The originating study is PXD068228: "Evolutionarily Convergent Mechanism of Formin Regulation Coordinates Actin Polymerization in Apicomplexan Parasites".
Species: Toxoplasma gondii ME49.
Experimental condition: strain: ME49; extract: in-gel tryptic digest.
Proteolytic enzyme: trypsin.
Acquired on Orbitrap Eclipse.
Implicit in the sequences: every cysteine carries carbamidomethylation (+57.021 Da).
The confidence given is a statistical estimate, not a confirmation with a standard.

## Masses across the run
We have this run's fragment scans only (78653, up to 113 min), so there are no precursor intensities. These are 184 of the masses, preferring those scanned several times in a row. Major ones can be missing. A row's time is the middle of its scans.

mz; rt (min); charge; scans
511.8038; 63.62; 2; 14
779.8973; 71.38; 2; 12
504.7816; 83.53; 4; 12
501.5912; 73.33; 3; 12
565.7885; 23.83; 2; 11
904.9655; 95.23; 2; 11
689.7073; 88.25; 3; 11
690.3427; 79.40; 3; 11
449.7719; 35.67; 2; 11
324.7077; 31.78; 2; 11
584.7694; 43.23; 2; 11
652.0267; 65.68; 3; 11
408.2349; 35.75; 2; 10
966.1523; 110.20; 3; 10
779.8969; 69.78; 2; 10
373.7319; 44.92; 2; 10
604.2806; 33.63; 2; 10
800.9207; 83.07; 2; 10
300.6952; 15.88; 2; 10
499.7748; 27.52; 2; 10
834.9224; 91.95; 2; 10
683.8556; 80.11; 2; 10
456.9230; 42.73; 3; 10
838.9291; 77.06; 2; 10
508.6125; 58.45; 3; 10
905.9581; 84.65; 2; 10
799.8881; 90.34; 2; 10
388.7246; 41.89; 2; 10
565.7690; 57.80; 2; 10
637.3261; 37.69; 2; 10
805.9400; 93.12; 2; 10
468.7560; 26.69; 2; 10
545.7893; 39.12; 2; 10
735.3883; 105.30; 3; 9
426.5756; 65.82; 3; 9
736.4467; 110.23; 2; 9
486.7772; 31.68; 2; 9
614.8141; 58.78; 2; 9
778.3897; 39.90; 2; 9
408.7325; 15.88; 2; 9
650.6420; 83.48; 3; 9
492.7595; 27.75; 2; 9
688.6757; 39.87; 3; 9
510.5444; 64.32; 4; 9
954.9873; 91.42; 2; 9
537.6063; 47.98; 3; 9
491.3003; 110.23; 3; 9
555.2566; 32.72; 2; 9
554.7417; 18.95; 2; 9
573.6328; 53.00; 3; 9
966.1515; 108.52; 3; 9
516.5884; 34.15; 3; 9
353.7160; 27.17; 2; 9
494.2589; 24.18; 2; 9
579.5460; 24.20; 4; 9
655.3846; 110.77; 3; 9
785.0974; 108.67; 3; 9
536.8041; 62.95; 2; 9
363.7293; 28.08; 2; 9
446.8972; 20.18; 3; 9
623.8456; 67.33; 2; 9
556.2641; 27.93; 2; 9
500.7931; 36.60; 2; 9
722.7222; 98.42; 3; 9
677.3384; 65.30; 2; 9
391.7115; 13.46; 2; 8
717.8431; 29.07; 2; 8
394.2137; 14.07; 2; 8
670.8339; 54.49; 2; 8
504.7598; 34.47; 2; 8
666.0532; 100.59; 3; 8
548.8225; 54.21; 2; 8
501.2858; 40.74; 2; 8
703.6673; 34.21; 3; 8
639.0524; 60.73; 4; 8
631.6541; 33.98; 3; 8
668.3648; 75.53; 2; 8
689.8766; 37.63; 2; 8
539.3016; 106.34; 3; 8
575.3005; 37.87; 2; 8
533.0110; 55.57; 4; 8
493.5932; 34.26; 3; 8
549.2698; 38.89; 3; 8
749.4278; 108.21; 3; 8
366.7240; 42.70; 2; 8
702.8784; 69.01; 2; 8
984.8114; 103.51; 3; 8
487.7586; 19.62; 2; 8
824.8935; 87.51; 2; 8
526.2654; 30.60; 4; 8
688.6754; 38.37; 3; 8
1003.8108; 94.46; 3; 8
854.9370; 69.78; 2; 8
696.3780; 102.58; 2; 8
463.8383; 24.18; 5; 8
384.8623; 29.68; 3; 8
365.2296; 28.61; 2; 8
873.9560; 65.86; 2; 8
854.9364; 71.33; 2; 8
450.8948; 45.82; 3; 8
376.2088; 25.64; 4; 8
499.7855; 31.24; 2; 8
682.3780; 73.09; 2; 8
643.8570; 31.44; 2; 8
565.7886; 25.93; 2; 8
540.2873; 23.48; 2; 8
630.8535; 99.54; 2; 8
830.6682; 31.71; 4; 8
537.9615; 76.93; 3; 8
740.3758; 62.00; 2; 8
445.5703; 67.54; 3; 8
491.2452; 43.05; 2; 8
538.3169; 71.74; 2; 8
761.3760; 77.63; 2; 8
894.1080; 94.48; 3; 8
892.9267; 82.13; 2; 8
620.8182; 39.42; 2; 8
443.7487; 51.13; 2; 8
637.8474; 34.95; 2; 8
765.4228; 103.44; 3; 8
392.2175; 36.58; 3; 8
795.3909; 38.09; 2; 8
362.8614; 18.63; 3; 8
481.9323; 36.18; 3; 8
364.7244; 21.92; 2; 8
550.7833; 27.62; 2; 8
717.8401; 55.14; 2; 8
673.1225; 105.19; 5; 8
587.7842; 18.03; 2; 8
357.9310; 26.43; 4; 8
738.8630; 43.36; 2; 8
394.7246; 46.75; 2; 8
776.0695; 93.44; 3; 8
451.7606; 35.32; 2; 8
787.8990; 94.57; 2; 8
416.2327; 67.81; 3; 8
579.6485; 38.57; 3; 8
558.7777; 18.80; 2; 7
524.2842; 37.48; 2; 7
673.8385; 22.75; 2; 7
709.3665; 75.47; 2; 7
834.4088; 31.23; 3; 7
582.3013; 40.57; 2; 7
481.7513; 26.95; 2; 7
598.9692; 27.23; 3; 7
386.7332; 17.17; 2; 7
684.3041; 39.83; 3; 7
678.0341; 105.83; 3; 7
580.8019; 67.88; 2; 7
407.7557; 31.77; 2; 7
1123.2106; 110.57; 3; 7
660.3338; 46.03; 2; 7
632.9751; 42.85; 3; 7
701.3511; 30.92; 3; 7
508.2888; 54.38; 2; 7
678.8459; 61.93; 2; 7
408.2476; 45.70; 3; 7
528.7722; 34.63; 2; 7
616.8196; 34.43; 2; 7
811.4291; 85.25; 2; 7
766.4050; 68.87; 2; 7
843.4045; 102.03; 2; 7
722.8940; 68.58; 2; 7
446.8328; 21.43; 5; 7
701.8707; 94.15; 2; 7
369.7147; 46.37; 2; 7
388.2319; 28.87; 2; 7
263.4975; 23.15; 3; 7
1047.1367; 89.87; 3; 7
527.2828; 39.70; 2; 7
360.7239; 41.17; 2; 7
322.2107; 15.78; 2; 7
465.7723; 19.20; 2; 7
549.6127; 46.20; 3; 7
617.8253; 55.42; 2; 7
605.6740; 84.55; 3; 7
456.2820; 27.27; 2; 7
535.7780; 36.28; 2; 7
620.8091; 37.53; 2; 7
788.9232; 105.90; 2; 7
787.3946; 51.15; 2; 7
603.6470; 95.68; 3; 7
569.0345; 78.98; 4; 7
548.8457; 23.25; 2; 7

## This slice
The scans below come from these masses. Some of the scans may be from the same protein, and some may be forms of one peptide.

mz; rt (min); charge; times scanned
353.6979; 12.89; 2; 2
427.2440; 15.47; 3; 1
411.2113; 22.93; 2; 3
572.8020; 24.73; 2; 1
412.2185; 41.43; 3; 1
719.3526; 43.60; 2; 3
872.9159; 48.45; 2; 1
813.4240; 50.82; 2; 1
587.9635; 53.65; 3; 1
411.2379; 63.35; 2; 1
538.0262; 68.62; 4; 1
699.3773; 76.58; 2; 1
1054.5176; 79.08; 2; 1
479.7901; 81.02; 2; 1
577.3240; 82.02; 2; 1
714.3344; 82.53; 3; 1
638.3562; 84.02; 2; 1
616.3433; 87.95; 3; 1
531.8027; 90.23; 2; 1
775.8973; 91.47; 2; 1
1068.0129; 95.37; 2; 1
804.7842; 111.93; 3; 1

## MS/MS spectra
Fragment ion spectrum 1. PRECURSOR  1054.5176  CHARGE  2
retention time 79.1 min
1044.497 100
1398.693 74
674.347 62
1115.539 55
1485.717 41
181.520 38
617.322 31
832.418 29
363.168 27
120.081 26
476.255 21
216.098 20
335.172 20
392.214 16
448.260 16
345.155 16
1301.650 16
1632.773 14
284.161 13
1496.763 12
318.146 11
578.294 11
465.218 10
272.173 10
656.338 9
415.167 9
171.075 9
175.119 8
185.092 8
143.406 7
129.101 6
Interpretation: SGAFLFSPSVAPDSAGPGASTGK
Match confidence: almost certain
Not ruled out: n/a
Protein: Nucleoporin FG repeat region protein (TGME49_313430, S8EXW7)
Assignments: immonium F = 120.081 | y1-18 = 129.101 | internal SP = 185.092 | b3 = 216.098 | internal PSV = 284.161 | a4 = 335.172 | b4-18 = 345.155 | b4 = 363.168 | y4 = 392.214 | y11-18^2 = 465.218 | b5 = 476.255 | y7 = 617.322 | y8-18 = 656.338 | y8 = 674.347 | y10 = 832.418 | y12 = 1044.497 | y13 = 1115.539 | y15 = 1301.650 | y16 = 1398.693 | y17 = 1485.717 | y18 = 1632.773

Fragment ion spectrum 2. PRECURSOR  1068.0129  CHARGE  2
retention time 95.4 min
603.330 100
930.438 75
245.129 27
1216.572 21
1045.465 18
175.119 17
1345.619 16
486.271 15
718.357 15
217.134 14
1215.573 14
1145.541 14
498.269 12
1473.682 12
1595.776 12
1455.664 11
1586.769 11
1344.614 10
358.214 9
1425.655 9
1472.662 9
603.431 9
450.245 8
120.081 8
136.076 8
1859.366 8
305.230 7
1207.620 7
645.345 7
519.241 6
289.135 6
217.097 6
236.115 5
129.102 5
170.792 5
Interpretation: FSAPFLQEAVDPDDPVTMR
Match confidence: highly likely
Not ruled out: n/a
Protein: Nucleoporin FG repeat region protein (TGME49_313430, S8EXW7)
Assignments: immonium F = 120.081 | y1 = 175.119 | b2-18 = 217.097 | internal PF-28 = 217.134 | internal PF = 245.129 | y2-17 = 289.135 | internal PFL = 358.214 | internal PFLQ = 486.271 | y5 = 603.330 | b6-18 = 645.345 | y6 = 718.357 | y8 = 930.438 | y9 = 1045.465 | y11 = 1215.573 | y12 = 1344.614 | y12 M+1 = 1345.619 | y13 = 1472.662

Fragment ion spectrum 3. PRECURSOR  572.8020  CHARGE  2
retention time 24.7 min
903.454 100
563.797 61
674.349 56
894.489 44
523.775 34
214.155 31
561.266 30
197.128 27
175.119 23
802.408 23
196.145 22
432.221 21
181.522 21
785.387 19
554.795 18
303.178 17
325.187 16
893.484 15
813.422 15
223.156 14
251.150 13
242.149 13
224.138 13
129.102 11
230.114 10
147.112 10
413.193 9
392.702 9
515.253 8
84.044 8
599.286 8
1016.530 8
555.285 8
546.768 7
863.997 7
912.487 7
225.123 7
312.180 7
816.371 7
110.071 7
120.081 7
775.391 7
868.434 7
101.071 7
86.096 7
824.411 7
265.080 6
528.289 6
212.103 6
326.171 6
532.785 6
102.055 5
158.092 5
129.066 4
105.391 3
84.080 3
Interpretation: QLTQLEEQR
Match confidence: almost certain
Not ruled out: n/a
Protein: Nucleoporin FG repeat region protein (TGME49_313430, S8EXW7)
Assignments: immonium E-18 = 84.044 | immonium L/I = 86.096 | a1 = 101.071 | immonium E = 102.055 | y1-17 = 158.092 | y1 = 175.119 | internal TQ-18 = 212.103 | a2 = 214.155 | b2-18 = 224.138 | b2-17 = 225.123 | internal TQ = 230.114 | b2 = 242.149 | y2 = 303.178 | b3-18 = 325.187 | b3-17 = 326.171 | y6-18^2 = 392.702 | y3 = 432.221 | y4 = 561.266 | parent-18^2 = 563.797 | y5 = 674.349 | y6-17 = 785.387 | y6 = 802.408 | b7-18 = 824.411 | y7 = 903.454 | y8 = 1016.530

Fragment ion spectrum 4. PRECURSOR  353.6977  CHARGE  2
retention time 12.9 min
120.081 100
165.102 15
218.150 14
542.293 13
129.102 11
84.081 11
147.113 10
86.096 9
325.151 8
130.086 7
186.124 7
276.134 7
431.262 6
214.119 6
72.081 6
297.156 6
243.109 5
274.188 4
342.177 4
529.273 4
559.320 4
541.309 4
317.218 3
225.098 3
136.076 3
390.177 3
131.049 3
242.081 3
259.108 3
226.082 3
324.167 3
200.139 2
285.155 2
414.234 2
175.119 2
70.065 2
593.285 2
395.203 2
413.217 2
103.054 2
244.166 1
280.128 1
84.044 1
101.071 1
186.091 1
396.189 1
Interpretation: QGGVFAK
Match confidence: almost certain
Not ruled out: n/a
Protein: Nucleoporin FG repeat region protein (TGME49_313430, S8EXW7)
Assignments: immonium V = 72.081 | immonium Q-17 = 84.044 | immonium K-17 = 84.081 | a1 = 101.071 | immonium F = 120.081 | y1-18 = 129.102 | y1-17 = 130.086 | y1 = 147.113 | y2-18 = 200.139 | internal GGV = 214.119 | y2 = 218.150 | b3-18 = 225.098 | b3-17 = 226.082 | b3 = 243.109 | b4-18 = 324.167 | b4-17 = 325.151 | b4 = 342.177

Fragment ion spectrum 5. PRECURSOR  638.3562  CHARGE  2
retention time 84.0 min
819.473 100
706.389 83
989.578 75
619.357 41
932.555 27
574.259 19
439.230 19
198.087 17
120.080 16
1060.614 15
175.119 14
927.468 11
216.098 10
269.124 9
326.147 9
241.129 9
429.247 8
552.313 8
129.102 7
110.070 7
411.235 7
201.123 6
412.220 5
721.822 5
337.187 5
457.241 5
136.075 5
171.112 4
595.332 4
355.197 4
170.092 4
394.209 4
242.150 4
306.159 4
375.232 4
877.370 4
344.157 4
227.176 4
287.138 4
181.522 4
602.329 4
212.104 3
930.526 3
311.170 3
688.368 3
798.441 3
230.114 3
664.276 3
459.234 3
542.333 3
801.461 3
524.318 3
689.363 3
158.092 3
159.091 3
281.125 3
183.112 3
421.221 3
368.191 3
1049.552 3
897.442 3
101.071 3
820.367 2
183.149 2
Interpretation: GGTAGLLSPFSLR
Match confidence: almost certain
Not ruled out: n/a
Protein: Nucleoporin FG repeat region protein (TGME49_313430, S8EXW7)
Assignments: immonium F = 120.080 | y1-17 = 158.092 | internal GL = 171.112 | y1 = 175.119 | internal LS-18 = 183.112 | b3-18 = 198.087 | internal LS = 201.123 | internal GTA-18 = 212.104 | b3 = 216.098 | internal LL = 227.176 | internal GTA = 230.114 | internal AGL = 242.150 | b4-18 = 269.124 | b4 = 287.138 | b5-18 = 326.147 | b5 = 344.157 | y3 = 375.232 | a6 = 429.247 | b6-18 = 439.230 | b6 = 457.241 | b7-18 = 552.313 | y5-17 = 602.329 | y5 = 619.357 | y6-17 = 689.363 | y6 = 706.389 | y7-18 = 801.461 | y7 = 819.473 | y8 = 932.555 | y9 = 989.578 | y10 = 1060.614

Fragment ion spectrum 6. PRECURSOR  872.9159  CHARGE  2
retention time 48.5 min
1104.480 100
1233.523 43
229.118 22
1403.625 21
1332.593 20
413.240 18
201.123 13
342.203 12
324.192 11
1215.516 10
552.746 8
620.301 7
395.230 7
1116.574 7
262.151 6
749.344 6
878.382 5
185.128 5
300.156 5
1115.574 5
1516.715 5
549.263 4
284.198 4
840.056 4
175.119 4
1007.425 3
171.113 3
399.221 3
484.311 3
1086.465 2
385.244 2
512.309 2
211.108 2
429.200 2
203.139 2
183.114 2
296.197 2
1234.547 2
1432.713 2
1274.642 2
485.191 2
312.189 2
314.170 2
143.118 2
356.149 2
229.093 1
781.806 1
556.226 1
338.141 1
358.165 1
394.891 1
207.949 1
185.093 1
Interpretation: EVIAVEPEEEAGTESR
Match confidence: almost certain
Not ruled out: n/a
Protein: Nucleoporin FG repeat region protein (TGME49_313430, S8EXW7)
Assignments: internal AV-28 = 143.118 | internal AV = 171.113 | y1 = 175.119 | internal IA = 185.128 | a2 = 201.123 | b2-18 = 211.108 | b2 = 229.118 | y2 = 262.151 | internal VIA = 284.198 | internal AVE = 300.156 | b3-18 = 324.192 | b3 = 342.203 | a4 = 385.244 | b4-18 = 395.230 | b4 = 413.240 | a5 = 484.311 | internal EPEE = 485.191 | b5 = 512.309 | y5 = 549.263 | y10^2 = 552.746 | internal PEEEA = 556.226 | y6 = 620.301 | y7 = 749.344 | y8 = 878.382 | y9 = 1007.425 | y10-18 = 1086.465 | y10 = 1104.480 | y11-18 = 1215.516 | y11 = 1233.523 | y12 = 1332.593 | y13 = 1403.625 | y14 = 1516.715

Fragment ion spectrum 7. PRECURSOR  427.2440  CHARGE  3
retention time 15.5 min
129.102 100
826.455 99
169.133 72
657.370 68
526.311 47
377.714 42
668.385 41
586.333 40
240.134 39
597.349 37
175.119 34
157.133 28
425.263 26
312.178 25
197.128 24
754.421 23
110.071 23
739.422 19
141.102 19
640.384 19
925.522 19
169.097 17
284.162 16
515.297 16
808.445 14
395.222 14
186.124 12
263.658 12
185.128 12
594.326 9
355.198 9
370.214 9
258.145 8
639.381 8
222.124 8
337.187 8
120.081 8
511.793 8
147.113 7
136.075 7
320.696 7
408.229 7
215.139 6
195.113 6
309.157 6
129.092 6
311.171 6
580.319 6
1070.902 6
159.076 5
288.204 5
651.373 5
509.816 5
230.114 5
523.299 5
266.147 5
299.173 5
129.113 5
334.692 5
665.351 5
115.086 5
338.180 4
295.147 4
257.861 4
Interpretation: EKPVSAAATLHR
Match confidence: almost certain
Not ruled out: n/a
Protein: Nucleoporin FG repeat region protein (TGME49_313430, S8EXW7)
Assignments: immonium H = 110.071 | immonium R = 129.113 | internal SA = 159.076 | b3-18^2 = 169.097 | internal PV-28 = 169.133 | y1 = 175.119 | internal PV = 197.128 | internal TL = 215.139 | internal SAA = 230.114 | b2-18 = 240.134 | b2 = 258.145 | y4^2 = 263.658 | internal PVS = 284.162 | y2 = 312.178 | y6^2 = 334.692 | b3-18 = 337.187 | b3 = 355.198 | y7^2 = 370.214 | y3 = 425.263 | y10^2 = 511.793 | y4 = 526.311 | y5-17 = 580.319 | b6-18 = 594.326 | y5 = 597.349 | y6 = 668.385 | y7 = 739.422 | y8-18 = 808.445 | y8 = 826.455 | y9 = 925.522

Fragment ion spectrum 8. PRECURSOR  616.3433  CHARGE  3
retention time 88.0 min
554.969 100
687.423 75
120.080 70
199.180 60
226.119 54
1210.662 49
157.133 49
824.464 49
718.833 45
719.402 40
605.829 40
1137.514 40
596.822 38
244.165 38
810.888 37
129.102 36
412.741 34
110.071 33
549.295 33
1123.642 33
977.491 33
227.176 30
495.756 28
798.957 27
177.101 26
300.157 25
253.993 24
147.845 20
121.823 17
Interpretation: ALPQNISADLHAAISAVR
Match confidence: highly likely
Not ruled out: n/a
Protein: Nucleoporin FG repeat region protein (TGME49_313430, S8EXW7)
Assignments: immonium H = 110.071 | a2 = 157.133 | internal ADL = 300.157 | y8^2 = 412.741 | y16^3 = 554.969 | y12-18^2 = 596.822 | y12^2 = 605.829 | y7 = 687.423 | y14^2 = 719.402 | y8 = 824.464 | y11 = 1123.642 | y12 = 1210.662

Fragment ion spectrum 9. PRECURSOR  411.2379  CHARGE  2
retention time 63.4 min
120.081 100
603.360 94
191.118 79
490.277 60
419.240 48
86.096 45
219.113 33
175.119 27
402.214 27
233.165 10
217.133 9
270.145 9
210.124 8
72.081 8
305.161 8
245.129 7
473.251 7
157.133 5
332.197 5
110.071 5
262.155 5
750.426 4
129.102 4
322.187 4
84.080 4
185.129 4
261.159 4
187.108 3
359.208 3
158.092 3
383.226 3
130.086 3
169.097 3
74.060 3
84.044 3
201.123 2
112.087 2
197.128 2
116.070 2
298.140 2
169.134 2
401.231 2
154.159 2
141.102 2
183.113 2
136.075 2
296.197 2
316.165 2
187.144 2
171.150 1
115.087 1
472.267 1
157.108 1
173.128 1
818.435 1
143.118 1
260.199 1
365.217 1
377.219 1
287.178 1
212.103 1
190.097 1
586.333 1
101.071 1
Interpretation: AFLAPFR
Match confidence: almost certain
Not ruled out: n/a
Protein: Nucleoporin FG repeat region protein (TGME49_313430, S8EXW7)
Assignments: immonium L/I = 86.096 | immonium R-17 = 112.087 | immonium F = 120.081 | internal AP-28 = 141.102 | y1-18 = 157.108 | internal LA-28 = 157.133 | y1-17 = 158.092 | internal AP = 169.097 | y1 = 175.119 | internal LA = 185.129 | a2 = 191.118 | internal PF-28 = 217.133 | b2 = 219.113 | internal FL-28 = 233.165 | internal PF = 245.129 | internal FL = 261.159 | y2-17 = 305.161 | internal APF = 316.165 | y2 = 322.187 | b3 = 332.197 | y3-18 = 401.231 | y3-17 = 402.214 | y3 = 419.240 | y4-18 = 472.267 | y4-17 = 473.251 | y4 = 490.277 | y5-17 = 586.333 | y5 = 603.360 | y6 = 750.426

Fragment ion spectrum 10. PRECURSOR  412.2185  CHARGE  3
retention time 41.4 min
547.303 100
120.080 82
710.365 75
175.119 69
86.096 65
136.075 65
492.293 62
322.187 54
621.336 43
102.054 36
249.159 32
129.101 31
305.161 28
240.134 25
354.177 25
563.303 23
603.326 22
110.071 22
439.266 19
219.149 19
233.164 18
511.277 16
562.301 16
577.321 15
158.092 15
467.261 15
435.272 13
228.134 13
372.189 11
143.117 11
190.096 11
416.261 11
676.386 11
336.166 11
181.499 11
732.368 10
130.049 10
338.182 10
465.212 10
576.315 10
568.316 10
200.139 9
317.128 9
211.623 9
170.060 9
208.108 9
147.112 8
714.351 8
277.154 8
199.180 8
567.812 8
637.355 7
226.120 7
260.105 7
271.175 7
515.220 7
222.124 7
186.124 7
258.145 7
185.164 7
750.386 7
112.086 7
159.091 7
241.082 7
Interpretation: EKNIEEGLFR
Match confidence: almost certain
Not ruled out: n/a
Protein: Nucleoporin FG repeat region protein (TGME49_313430, S8EXW7)
Assignments: immonium L/I = 86.096 | a1 = 102.054 | immonium R-17 = 112.086 | immonium F = 120.080 | y1-17 = 158.092 | y1 = 175.119 | internal NI-28 = 200.139 | internal NI = 228.134 | b2-18 = 240.134 | b2 = 258.145 | y2-17 = 305.161 | y2 = 322.187 | b3-18 = 354.177 | b3 = 372.189 | y3 = 435.272 | b4-18 = 467.261 | y4 = 492.293 | y5-18 = 603.326 | y5 = 621.336 | y6-18 = 732.368 | y6 = 750.386

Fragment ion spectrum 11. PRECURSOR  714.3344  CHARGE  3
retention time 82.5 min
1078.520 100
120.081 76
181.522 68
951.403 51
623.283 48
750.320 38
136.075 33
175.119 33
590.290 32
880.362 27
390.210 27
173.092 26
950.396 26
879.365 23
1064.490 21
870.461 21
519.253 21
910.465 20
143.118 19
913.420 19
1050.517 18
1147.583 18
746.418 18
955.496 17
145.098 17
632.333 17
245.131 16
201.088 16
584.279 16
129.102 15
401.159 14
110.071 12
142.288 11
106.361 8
Interpretation: TAAETGADLTFLAECAESQR
Match confidence: highly likely
Not ruled out: n/a
Protein: Nucleoporin FG repeat region protein (TGME49_313430, S8EXW7)
Assignments: immonium F = 120.081 | a2 = 145.098 | b2 = 173.092 | y1 = 175.119 | internal AE = 201.088 | y3 = 390.210 | y4 = 519.253 | y5 = 590.290 | y6 = 750.320 | y7 = 879.365 | b10-18 = 913.420 | y8 = 950.396

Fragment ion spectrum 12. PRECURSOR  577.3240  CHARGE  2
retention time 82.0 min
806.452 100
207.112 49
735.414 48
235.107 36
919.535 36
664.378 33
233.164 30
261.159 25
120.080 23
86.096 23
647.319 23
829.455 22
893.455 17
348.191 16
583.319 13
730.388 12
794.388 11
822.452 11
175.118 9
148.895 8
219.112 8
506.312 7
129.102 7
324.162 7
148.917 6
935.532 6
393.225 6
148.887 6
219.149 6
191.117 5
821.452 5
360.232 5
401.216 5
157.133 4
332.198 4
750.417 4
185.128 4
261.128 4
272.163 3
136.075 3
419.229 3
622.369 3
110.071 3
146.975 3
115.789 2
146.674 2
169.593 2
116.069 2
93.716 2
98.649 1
Interpretation: SFIAASALFAR
Match confidence: almost certain
Not ruled out: n/a
Protein: Nucleoporin FG repeat region protein (TGME49_313430, S8EXW7)
Assignments: immonium L/I = 86.096 | immonium F = 120.080 | internal IA-28 = 157.133 | y1 = 175.118 | internal IA = 185.128 | internal FA-28 = 191.117 | a2 = 207.112 | internal FA = 219.112 | internal FI-28 = 233.164 | b2 = 235.107 | internal FI = 261.159 | internal FIA = 332.198 | b3 = 348.191 | y3 = 393.225 | b4-18 = 401.216 | b4 = 419.229 | y4 = 506.312 | y6 = 664.378 | y7 = 735.414 | y8 = 806.452 | y9 = 919.535

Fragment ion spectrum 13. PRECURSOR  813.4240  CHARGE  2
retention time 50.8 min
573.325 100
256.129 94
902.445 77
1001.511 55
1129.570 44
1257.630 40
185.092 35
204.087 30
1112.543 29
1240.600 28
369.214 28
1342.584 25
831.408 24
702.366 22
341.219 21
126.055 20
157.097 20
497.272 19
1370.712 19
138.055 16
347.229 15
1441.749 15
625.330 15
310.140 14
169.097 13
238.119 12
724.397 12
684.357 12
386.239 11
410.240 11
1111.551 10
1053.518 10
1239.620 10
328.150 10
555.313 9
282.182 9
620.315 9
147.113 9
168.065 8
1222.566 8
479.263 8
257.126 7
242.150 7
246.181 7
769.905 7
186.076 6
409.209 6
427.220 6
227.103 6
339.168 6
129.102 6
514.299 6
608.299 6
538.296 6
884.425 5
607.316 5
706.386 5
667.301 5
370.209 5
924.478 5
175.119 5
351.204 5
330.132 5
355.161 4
Interpretation: SPALQQVAEEPETVK
Match confidence: almost certain
Not ruled out: n/a
Protein: Nucleoporin FG repeat region protein (TGME49_313430, S8EXW7)
Assignments: y1-18 = 129.102 | y1 = 147.113 | a2 = 157.097 | internal PA = 169.097 | b2 = 185.092 | internal EP = 227.103 | b3-18 = 238.119 | internal LQ = 242.150 | y2 = 246.181 | b3 = 256.129 | internal QQ = 257.126 | internal PAL = 282.182 | internal PET-18 = 310.140 | internal PET = 328.150 | a4 = 341.219 | y3 = 347.229 | b4-18 = 351.204 | b4 = 369.214 | internal LQQ = 370.209 | internal PALQ = 410.240 | internal PETV = 427.220 | b5-18 = 479.263 | b5 = 497.272 | internal PALQQ = 538.296 | y5-18 = 555.313 | y5 = 573.325 | b6-18 = 607.316 | b6-17 = 608.299 | y11-18^2 = 620.315 | b6 = 625.330 | y6-18 = 684.357 | y6 = 702.366 | b7-18 = 706.386 | b7 = 724.397 | y14^2 = 769.905 | y7 = 831.408 | y8 = 902.445 | b9 = 924.478 | y9 = 1001.511 | b10 = 1053.518 | y10-17 = 1112.543 | y10 = 1129.570 | y11-18 = 1239.620 | y11-17 = 1240.600 | y11 = 1257.630 | y12 = 1370.712 | y13 = 1441.749

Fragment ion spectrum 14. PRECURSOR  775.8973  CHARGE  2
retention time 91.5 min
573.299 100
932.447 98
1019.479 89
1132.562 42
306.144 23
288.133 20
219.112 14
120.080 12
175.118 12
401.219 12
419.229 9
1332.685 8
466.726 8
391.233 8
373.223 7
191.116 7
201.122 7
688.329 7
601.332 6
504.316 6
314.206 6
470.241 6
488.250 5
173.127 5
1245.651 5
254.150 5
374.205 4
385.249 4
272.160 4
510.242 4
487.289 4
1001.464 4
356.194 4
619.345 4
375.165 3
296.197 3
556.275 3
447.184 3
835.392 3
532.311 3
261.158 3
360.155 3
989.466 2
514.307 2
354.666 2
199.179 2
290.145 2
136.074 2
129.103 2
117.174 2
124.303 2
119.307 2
Interpretation: FASLLSPFDPSVDR
Match confidence: almost certain
Not ruled out: n/a
Protein: Nucleoporin FG repeat region protein (TGME49_313430, S8EXW7)
Assignments: immonium F = 120.080 | internal SL-28 = 173.127 | y1 = 175.118 | a2 = 191.116 | internal SL = 201.122 | b2 = 219.112 | internal ASL-18 = 254.150 | internal ASL = 272.160 | b3-18 = 288.133 | y2 = 290.145 | internal SLL-18 = 296.197 | b3 = 306.144 | internal SLL = 314.206 | internal PFD = 360.155 | a4 = 391.233 | b4-18 = 401.219 | b4 = 419.229 | internal SPFD = 447.184 | y8^2 = 466.726 | a5 = 504.316 | y9^2 = 510.242 | b5-18 = 514.307 | b5 = 532.311 | y5-17 = 556.275 | y5 = 573.299 | b6-18 = 601.332 | b6 = 619.345 | y6 = 688.329 | y7 = 835.392 | y8 = 932.447 | y9-18 = 1001.464 | y9 = 1019.479 | y10 = 1132.562 | y11 = 1245.651 | y12 = 1332.685

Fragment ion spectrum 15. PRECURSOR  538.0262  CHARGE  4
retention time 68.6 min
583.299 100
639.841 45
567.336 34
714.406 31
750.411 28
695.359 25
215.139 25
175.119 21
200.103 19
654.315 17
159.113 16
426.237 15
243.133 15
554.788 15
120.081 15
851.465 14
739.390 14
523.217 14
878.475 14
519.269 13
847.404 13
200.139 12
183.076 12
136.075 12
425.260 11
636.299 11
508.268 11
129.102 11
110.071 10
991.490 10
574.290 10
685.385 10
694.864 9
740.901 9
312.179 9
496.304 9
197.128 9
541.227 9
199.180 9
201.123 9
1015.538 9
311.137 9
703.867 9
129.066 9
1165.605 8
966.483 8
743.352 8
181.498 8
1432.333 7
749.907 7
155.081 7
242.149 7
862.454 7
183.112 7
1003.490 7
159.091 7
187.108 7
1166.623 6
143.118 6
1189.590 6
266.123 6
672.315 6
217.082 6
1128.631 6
Interpretation: EAQETLAQLGAADHFAALHR
Match confidence: almost certain
Not ruled out: n/a
Protein: Nucleoporin FG repeat region protein (TGME49_313430, S8EXW7)
Assignments: immonium H = 110.071 | immonium F = 120.081 | internal GA = 129.066 | y1 = 175.119 | b2-18 = 183.076 | internal TL-18 = 197.128 | internal AQ = 200.103 | internal TL = 215.139 | internal QL = 242.149 | b3-18 = 311.137 | y2 = 312.179 | y3 = 425.260 | y7^2 = 426.237 | y4 = 496.304 | y9^2 = 519.269 | b5-18 = 541.227 | y10^2 = 554.788 | y5 = 567.336 | y11-18^2 = 574.290 | y11^2 = 583.299 | y12^2 = 639.841 | b6-18 = 654.315 | b6 = 672.315 | y13-18^2 = 694.864 | y13-17^2 = 695.359 | y13^2 = 703.867 | y6 = 714.406 | y14^2 = 739.390 | b7 = 743.352 | y7 = 851.465 | y8 = 966.483 | y11 = 1165.605

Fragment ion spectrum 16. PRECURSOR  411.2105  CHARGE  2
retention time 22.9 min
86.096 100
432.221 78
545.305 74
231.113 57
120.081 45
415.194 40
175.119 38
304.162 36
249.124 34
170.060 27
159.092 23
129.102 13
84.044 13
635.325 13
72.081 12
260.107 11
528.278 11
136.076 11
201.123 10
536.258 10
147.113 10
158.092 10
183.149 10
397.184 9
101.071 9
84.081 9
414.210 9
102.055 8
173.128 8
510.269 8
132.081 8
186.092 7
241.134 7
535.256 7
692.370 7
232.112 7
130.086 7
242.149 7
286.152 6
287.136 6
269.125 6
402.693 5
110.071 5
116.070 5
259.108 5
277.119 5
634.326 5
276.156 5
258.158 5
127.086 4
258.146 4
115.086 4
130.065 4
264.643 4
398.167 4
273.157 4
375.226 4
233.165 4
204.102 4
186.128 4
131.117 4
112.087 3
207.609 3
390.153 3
Interpretation: no reliable match

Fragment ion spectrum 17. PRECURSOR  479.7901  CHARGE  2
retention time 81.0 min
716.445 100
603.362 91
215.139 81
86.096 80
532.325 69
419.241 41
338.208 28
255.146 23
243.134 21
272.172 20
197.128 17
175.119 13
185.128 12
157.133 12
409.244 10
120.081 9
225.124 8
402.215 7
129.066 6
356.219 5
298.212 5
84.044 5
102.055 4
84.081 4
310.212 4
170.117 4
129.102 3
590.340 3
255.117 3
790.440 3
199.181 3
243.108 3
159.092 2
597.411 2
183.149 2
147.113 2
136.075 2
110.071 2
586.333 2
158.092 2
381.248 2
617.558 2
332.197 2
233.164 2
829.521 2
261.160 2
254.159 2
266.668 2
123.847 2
Interpretation: EILALFPR
Match confidence: almost certain
Not ruled out: n/a
Protein: Nucleoporin FG repeat region protein (TGME49_313430, S8EXW7)
Assignments: immonium E-18 = 84.044 | immonium L/I = 86.096 | a1 = 102.055 | immonium F = 120.081 | internal LA-28 = 157.133 | y1-17 = 158.092 | y1 = 175.119 | internal LA = 185.128 | a2 = 215.139 | b2-18 = 225.124 | internal LF-28 = 233.164 | b2 = 243.134 | y2-18 = 254.159 | y2-17 = 255.146 | internal LF = 261.160 | y4^2 = 266.668 | y2 = 272.172 | internal ILA = 298.212 | internal ALF = 332.197 | b3-18 = 338.208 | b3 = 356.219 | y3-17 = 402.215 | b4-18 = 409.244 | y3 = 419.241 | y4 = 532.325 | y5-17 = 586.333 | y5 = 603.362 | y6 = 716.445

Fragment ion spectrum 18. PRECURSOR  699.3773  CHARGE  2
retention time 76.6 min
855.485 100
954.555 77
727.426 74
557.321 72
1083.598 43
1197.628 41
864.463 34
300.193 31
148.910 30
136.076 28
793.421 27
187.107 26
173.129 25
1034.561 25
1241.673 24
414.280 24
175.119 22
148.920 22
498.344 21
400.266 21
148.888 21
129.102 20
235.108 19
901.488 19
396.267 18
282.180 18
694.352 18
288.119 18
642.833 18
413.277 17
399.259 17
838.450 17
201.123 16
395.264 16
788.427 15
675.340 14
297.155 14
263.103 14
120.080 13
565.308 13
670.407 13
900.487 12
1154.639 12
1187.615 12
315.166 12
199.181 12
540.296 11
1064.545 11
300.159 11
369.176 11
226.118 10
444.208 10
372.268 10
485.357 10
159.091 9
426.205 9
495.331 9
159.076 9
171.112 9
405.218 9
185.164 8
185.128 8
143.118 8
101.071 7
Interpretation: GVSAEVQGLPVWR
Match confidence: highly likely
Not ruled out: n/a
Protein: Nucleoporin FG repeat region protein (TGME49_313430, S8EXW7)
Assignments: immonium Q = 101.071 | a2 = 129.102 | internal GL-28 = 143.118 | internal SA = 159.076 | immonium W = 159.091 | internal GL = 171.112 | y1 = 175.119 | internal VS = 187.107 | b3-18 = 226.118 | internal SAE = 288.119 | b4-18 = 297.155 | internal AEV = 300.159 | b4 = 315.166 | b5-18 = 426.205 | b5 = 444.208 | y4-17 = 540.296 | y4 = 557.321 | y5 = 670.407 | y6 = 727.426 | y7-17 = 838.450 | y7 = 855.485 | y8 = 954.555 | y9 = 1083.598 | y10 = 1154.639 | y11 = 1241.673

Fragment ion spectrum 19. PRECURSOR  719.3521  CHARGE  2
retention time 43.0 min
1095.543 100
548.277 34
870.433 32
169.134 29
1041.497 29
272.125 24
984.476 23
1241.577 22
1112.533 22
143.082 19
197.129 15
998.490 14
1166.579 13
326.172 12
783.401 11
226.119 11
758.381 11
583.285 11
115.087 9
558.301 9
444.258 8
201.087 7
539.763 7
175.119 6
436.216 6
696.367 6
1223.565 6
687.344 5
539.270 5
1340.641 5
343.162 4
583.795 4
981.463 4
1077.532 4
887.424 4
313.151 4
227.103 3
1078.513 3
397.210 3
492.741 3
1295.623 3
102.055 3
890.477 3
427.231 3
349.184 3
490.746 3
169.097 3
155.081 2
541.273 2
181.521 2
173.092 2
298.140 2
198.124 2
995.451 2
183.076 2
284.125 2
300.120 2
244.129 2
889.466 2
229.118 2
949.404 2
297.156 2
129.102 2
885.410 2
Interpretation: AAEAPQSSLFSSSR
Match confidence: almost certain
Not ruled out: n/a
Protein: Nucleoporin FG repeat region protein (TGME49_313430, S8EXW7)
Assignments: immonium E = 102.055 | a2 = 115.087 | b2 = 143.082 | internal AP = 169.097 | internal AE-28 = 173.092 | y1 = 175.119 | internal AE-18 = 183.076 | internal PQ-28 = 198.124 | internal AE = 201.087 | internal PQ = 226.119 | a3 = 244.129 | b3 = 272.125 | internal APQ = 297.156 | internal EAP = 298.140 | internal PQS = 313.151 | b4 = 343.162 | y3 = 349.184 | y4 = 436.216 | y9-18^2 = 490.746 | y10-18^2 = 539.270 | y10-17^2 = 539.763 | y10^2 = 548.277 | y5 = 583.285 | y11^2 = 583.795 | y6 = 696.367 | y7 = 783.401 | y8 = 870.433 | y9-17 = 981.463 | b10-18 = 984.476 | y9 = 998.490 | y10-18 = 1077.532 | y10-17 = 1078.513 | y10 = 1095.543 | y11 = 1166.579 | y12 = 1295.623

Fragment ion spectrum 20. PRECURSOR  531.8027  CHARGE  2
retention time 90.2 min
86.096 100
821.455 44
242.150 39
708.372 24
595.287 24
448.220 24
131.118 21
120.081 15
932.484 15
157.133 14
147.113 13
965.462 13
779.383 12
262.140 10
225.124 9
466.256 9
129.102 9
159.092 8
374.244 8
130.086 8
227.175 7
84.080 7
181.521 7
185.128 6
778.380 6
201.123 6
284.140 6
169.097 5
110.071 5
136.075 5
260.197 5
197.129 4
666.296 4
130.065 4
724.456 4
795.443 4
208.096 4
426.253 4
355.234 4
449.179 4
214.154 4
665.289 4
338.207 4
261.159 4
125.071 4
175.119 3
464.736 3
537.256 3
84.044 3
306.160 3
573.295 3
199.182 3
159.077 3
Interpretation: LQILFWDK
Match confidence: almost certain
Not ruled out: n/a
Protein: Nucleoporin FG repeat region protein (TGME49_313430, S8EXW7)
Assignments: immonium Q-17 = 84.044 | immonium K-17 = 84.080 | immonium L/I = 86.096 | immonium F = 120.081 | y1-18 = 129.102 | y1-17 = 130.086 | y1 = 147.113 | immonium W = 159.092 | internal IL-28 = 199.182 | a2 = 214.154 | b2-17 = 225.124 | internal IL = 227.175 | b2 = 242.150 | internal LF = 261.159 | y2 = 262.140 | b3-17 = 338.207 | b3 = 355.234 | internal ILF = 374.244 | y3 = 448.220 | internal FWD = 449.179 | y7-18^2 = 466.256 | y4 = 595.287 | y5 = 708.372 | y6 = 821.455 | y7-17 = 932.484

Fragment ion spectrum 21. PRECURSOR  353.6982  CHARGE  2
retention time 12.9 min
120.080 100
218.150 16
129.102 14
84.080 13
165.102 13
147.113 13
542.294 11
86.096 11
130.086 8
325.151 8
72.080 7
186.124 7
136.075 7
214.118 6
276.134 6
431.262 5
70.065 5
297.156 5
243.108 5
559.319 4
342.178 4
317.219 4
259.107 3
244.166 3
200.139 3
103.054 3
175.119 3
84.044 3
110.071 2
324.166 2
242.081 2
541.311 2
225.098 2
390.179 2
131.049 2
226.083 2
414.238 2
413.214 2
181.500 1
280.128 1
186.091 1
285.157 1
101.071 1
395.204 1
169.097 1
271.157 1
The same precursor as scan 4 and at about the same time. The peaks in common include scan 4's b3, b4, y1 and y2.
Interpretation: QGGVFAK
Match confidence: highly likely
Not ruled out: n/a
Protein: Nucleoporin FG repeat region protein (TGME49_313430, S8EXW7)
Assignments: immonium V = 72.080 | immonium Q-17 = 84.044 | immonium K-17 = 84.080 | a1 = 101.071 | immonium F = 120.080 | y1-18 = 129.102 | y1-17 = 130.086 | y1 = 147.113 | y2-18 = 200.139 | internal GGV = 214.118 | y2 = 218.150 | b3-18 = 225.098 | b3-17 = 226.083 | b3 = 243.108 | b4-18 = 324.166 | b4-17 = 325.151 | b4 = 342.178

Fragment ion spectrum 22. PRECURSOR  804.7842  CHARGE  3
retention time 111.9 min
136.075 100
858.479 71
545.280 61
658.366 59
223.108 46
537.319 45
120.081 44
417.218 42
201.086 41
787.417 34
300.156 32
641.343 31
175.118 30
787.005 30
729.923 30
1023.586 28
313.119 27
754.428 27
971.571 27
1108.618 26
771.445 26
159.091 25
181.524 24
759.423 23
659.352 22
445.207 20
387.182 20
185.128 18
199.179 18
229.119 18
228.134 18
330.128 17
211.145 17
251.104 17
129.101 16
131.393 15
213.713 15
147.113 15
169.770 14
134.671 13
Interpretation: AEVVELLLAATTETLSLLQGANR
Match confidence: almost certain
Not ruled out: n/a
Protein: Nucleoporin FG repeat region protein (TGME49_313430, S8EXW7)
Assignments: y1 = 175.118 | b2 = 201.086 | b3 = 300.156 | y4 = 417.218 | y5 = 545.280 | b6 = 641.343 | y6 = 658.366 | b7 = 754.428 | y7 = 771.445 | y8 = 858.479 | y9 = 971.571

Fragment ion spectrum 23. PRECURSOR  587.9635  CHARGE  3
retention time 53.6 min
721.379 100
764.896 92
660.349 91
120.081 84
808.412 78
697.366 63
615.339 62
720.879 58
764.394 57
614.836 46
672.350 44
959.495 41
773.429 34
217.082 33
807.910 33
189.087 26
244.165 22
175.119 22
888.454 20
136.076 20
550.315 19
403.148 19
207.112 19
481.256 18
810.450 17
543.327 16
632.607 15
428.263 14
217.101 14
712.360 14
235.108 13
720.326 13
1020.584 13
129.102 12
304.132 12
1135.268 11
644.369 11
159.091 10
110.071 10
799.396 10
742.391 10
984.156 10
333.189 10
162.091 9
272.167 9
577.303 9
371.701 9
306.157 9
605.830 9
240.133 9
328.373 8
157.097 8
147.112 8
Interpretation: FSSPDEGRLETPLASR
Match confidence: almost certain
Not ruled out: n/a
Protein: Nucleoporin FG repeat region protein (TGME49_313430, S8EXW7)
Assignments: immonium F = 120.081 | y1 = 175.119 | a2 = 207.112 | b2-18 = 217.101 | b2 = 235.108 | y5^2 = 272.167 | b3-18 = 304.132 | y3 = 333.189 | y4-18 = 428.263 | y5 = 543.327 | y10^2 = 550.315 | y11-18^2 = 605.830 | y11^2 = 614.836 | y11^2 M+1 = 615.339 | y6 = 644.369 | y12^2 = 672.350 | y13-17^2 = 712.360 | y13^2 = 720.879 | y13^2 M+1 = 721.379 | y14^2 = 764.394 | y14^2 M+1 = 764.896 | y15-17^2 = 799.396 | y15^2 = 807.910
Another precursor seems to contribute: SEADLPTWTR [z=2] - b2 = 217.082 | b4 = 403.148 | y5 = 660.349 | y6 = 773.429 | y7 = 888.454 | y8 = 959.495

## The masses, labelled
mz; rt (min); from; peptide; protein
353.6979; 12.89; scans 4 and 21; QGGVFAK; Nucleoporin FG repeat region protein (S8EXW7)
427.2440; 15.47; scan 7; EKPVSAAATLHR; Nucleoporin FG repeat region protein (S8EXW7)
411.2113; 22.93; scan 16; unknown; -
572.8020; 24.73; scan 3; QLTQLEEQR; Nucleoporin FG repeat region protein (S8EXW7)
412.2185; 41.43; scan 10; EKNIEEGLFR; Nucleoporin FG repeat region protein (S8EXW7)
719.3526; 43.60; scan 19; AAEAPQSSLFSSSR; Nucleoporin FG repeat region protein (S8EXW7)
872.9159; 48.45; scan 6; EVIAVEPEEEAGTESR; Nucleoporin FG repeat region protein (S8EXW7)
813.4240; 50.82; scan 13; SPALQQVAEEPETVK; Nucleoporin FG repeat region protein (S8EXW7)
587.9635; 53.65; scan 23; FSSPDEGRLETPLASR; Nucleoporin FG repeat region protein (S8EXW7)
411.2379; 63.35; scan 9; AFLAPFR; Nucleoporin FG repeat region protein (S8EXW7)
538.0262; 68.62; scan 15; EAQETLAQLGAADHFAALHR; Nucleoporin FG repeat region protein (S8EXW7)
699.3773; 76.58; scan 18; GVSAEVQGLPVWR; Nucleoporin FG repeat region protein (S8EXW7)
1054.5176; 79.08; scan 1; SGAFLFSPSVAPDSAGPGASTGK; Nucleoporin FG repeat region protein (S8EXW7)
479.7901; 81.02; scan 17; EILALFPR; Nucleoporin FG repeat region protein (S8EXW7)
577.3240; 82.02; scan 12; SFIAASALFAR; Nucleoporin FG repeat region protein (S8EXW7)
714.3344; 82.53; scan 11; TAAETGADLTFLAECAESQR; Nucleoporin FG repeat region protein (S8EXW7)
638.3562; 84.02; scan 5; GGTAGLLSPFSLR; Nucleoporin FG repeat region protein (S8EXW7)
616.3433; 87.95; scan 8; ALPQNISADLHAAISAVR; Nucleoporin FG repeat region protein (S8EXW7)
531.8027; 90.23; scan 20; LQILFWDK; Nucleoporin FG repeat region protein (S8EXW7)
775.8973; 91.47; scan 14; FASLLSPFDPSVDR; Nucleoporin FG repeat region protein (S8EXW7)
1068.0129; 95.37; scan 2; FSAPFLQEAVDPDDPVTMR; Nucleoporin FG repeat region protein (S8EXW7)
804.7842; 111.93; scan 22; AEVVELLLAATTETLSLLQGANR; Nucleoporin FG repeat region protein (S8EXW7)

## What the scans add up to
- Scans 1, 2, 3, 4, 5, 6, 7, 8, 9, 10, 11, 12, 13, 14, 15, 17, 18, 19, 20, 21, 22 and 23: 21 peptides of Nucleoporin FG repeat region protein (TGME49_313430, S8EXW7). These scans cover residues 539-552, 627-658, 712-730, 822-831, 868-882, 914-925, 991-1010, 1218-1240, 1460-1472, 1652-1662, 1707-1714, 1843-1858, 1966-1978, 2072-2078, 2144-2159, 2162-2181, 2190-2198, 2228-2250 and 2355-2369 of its 5638 residues.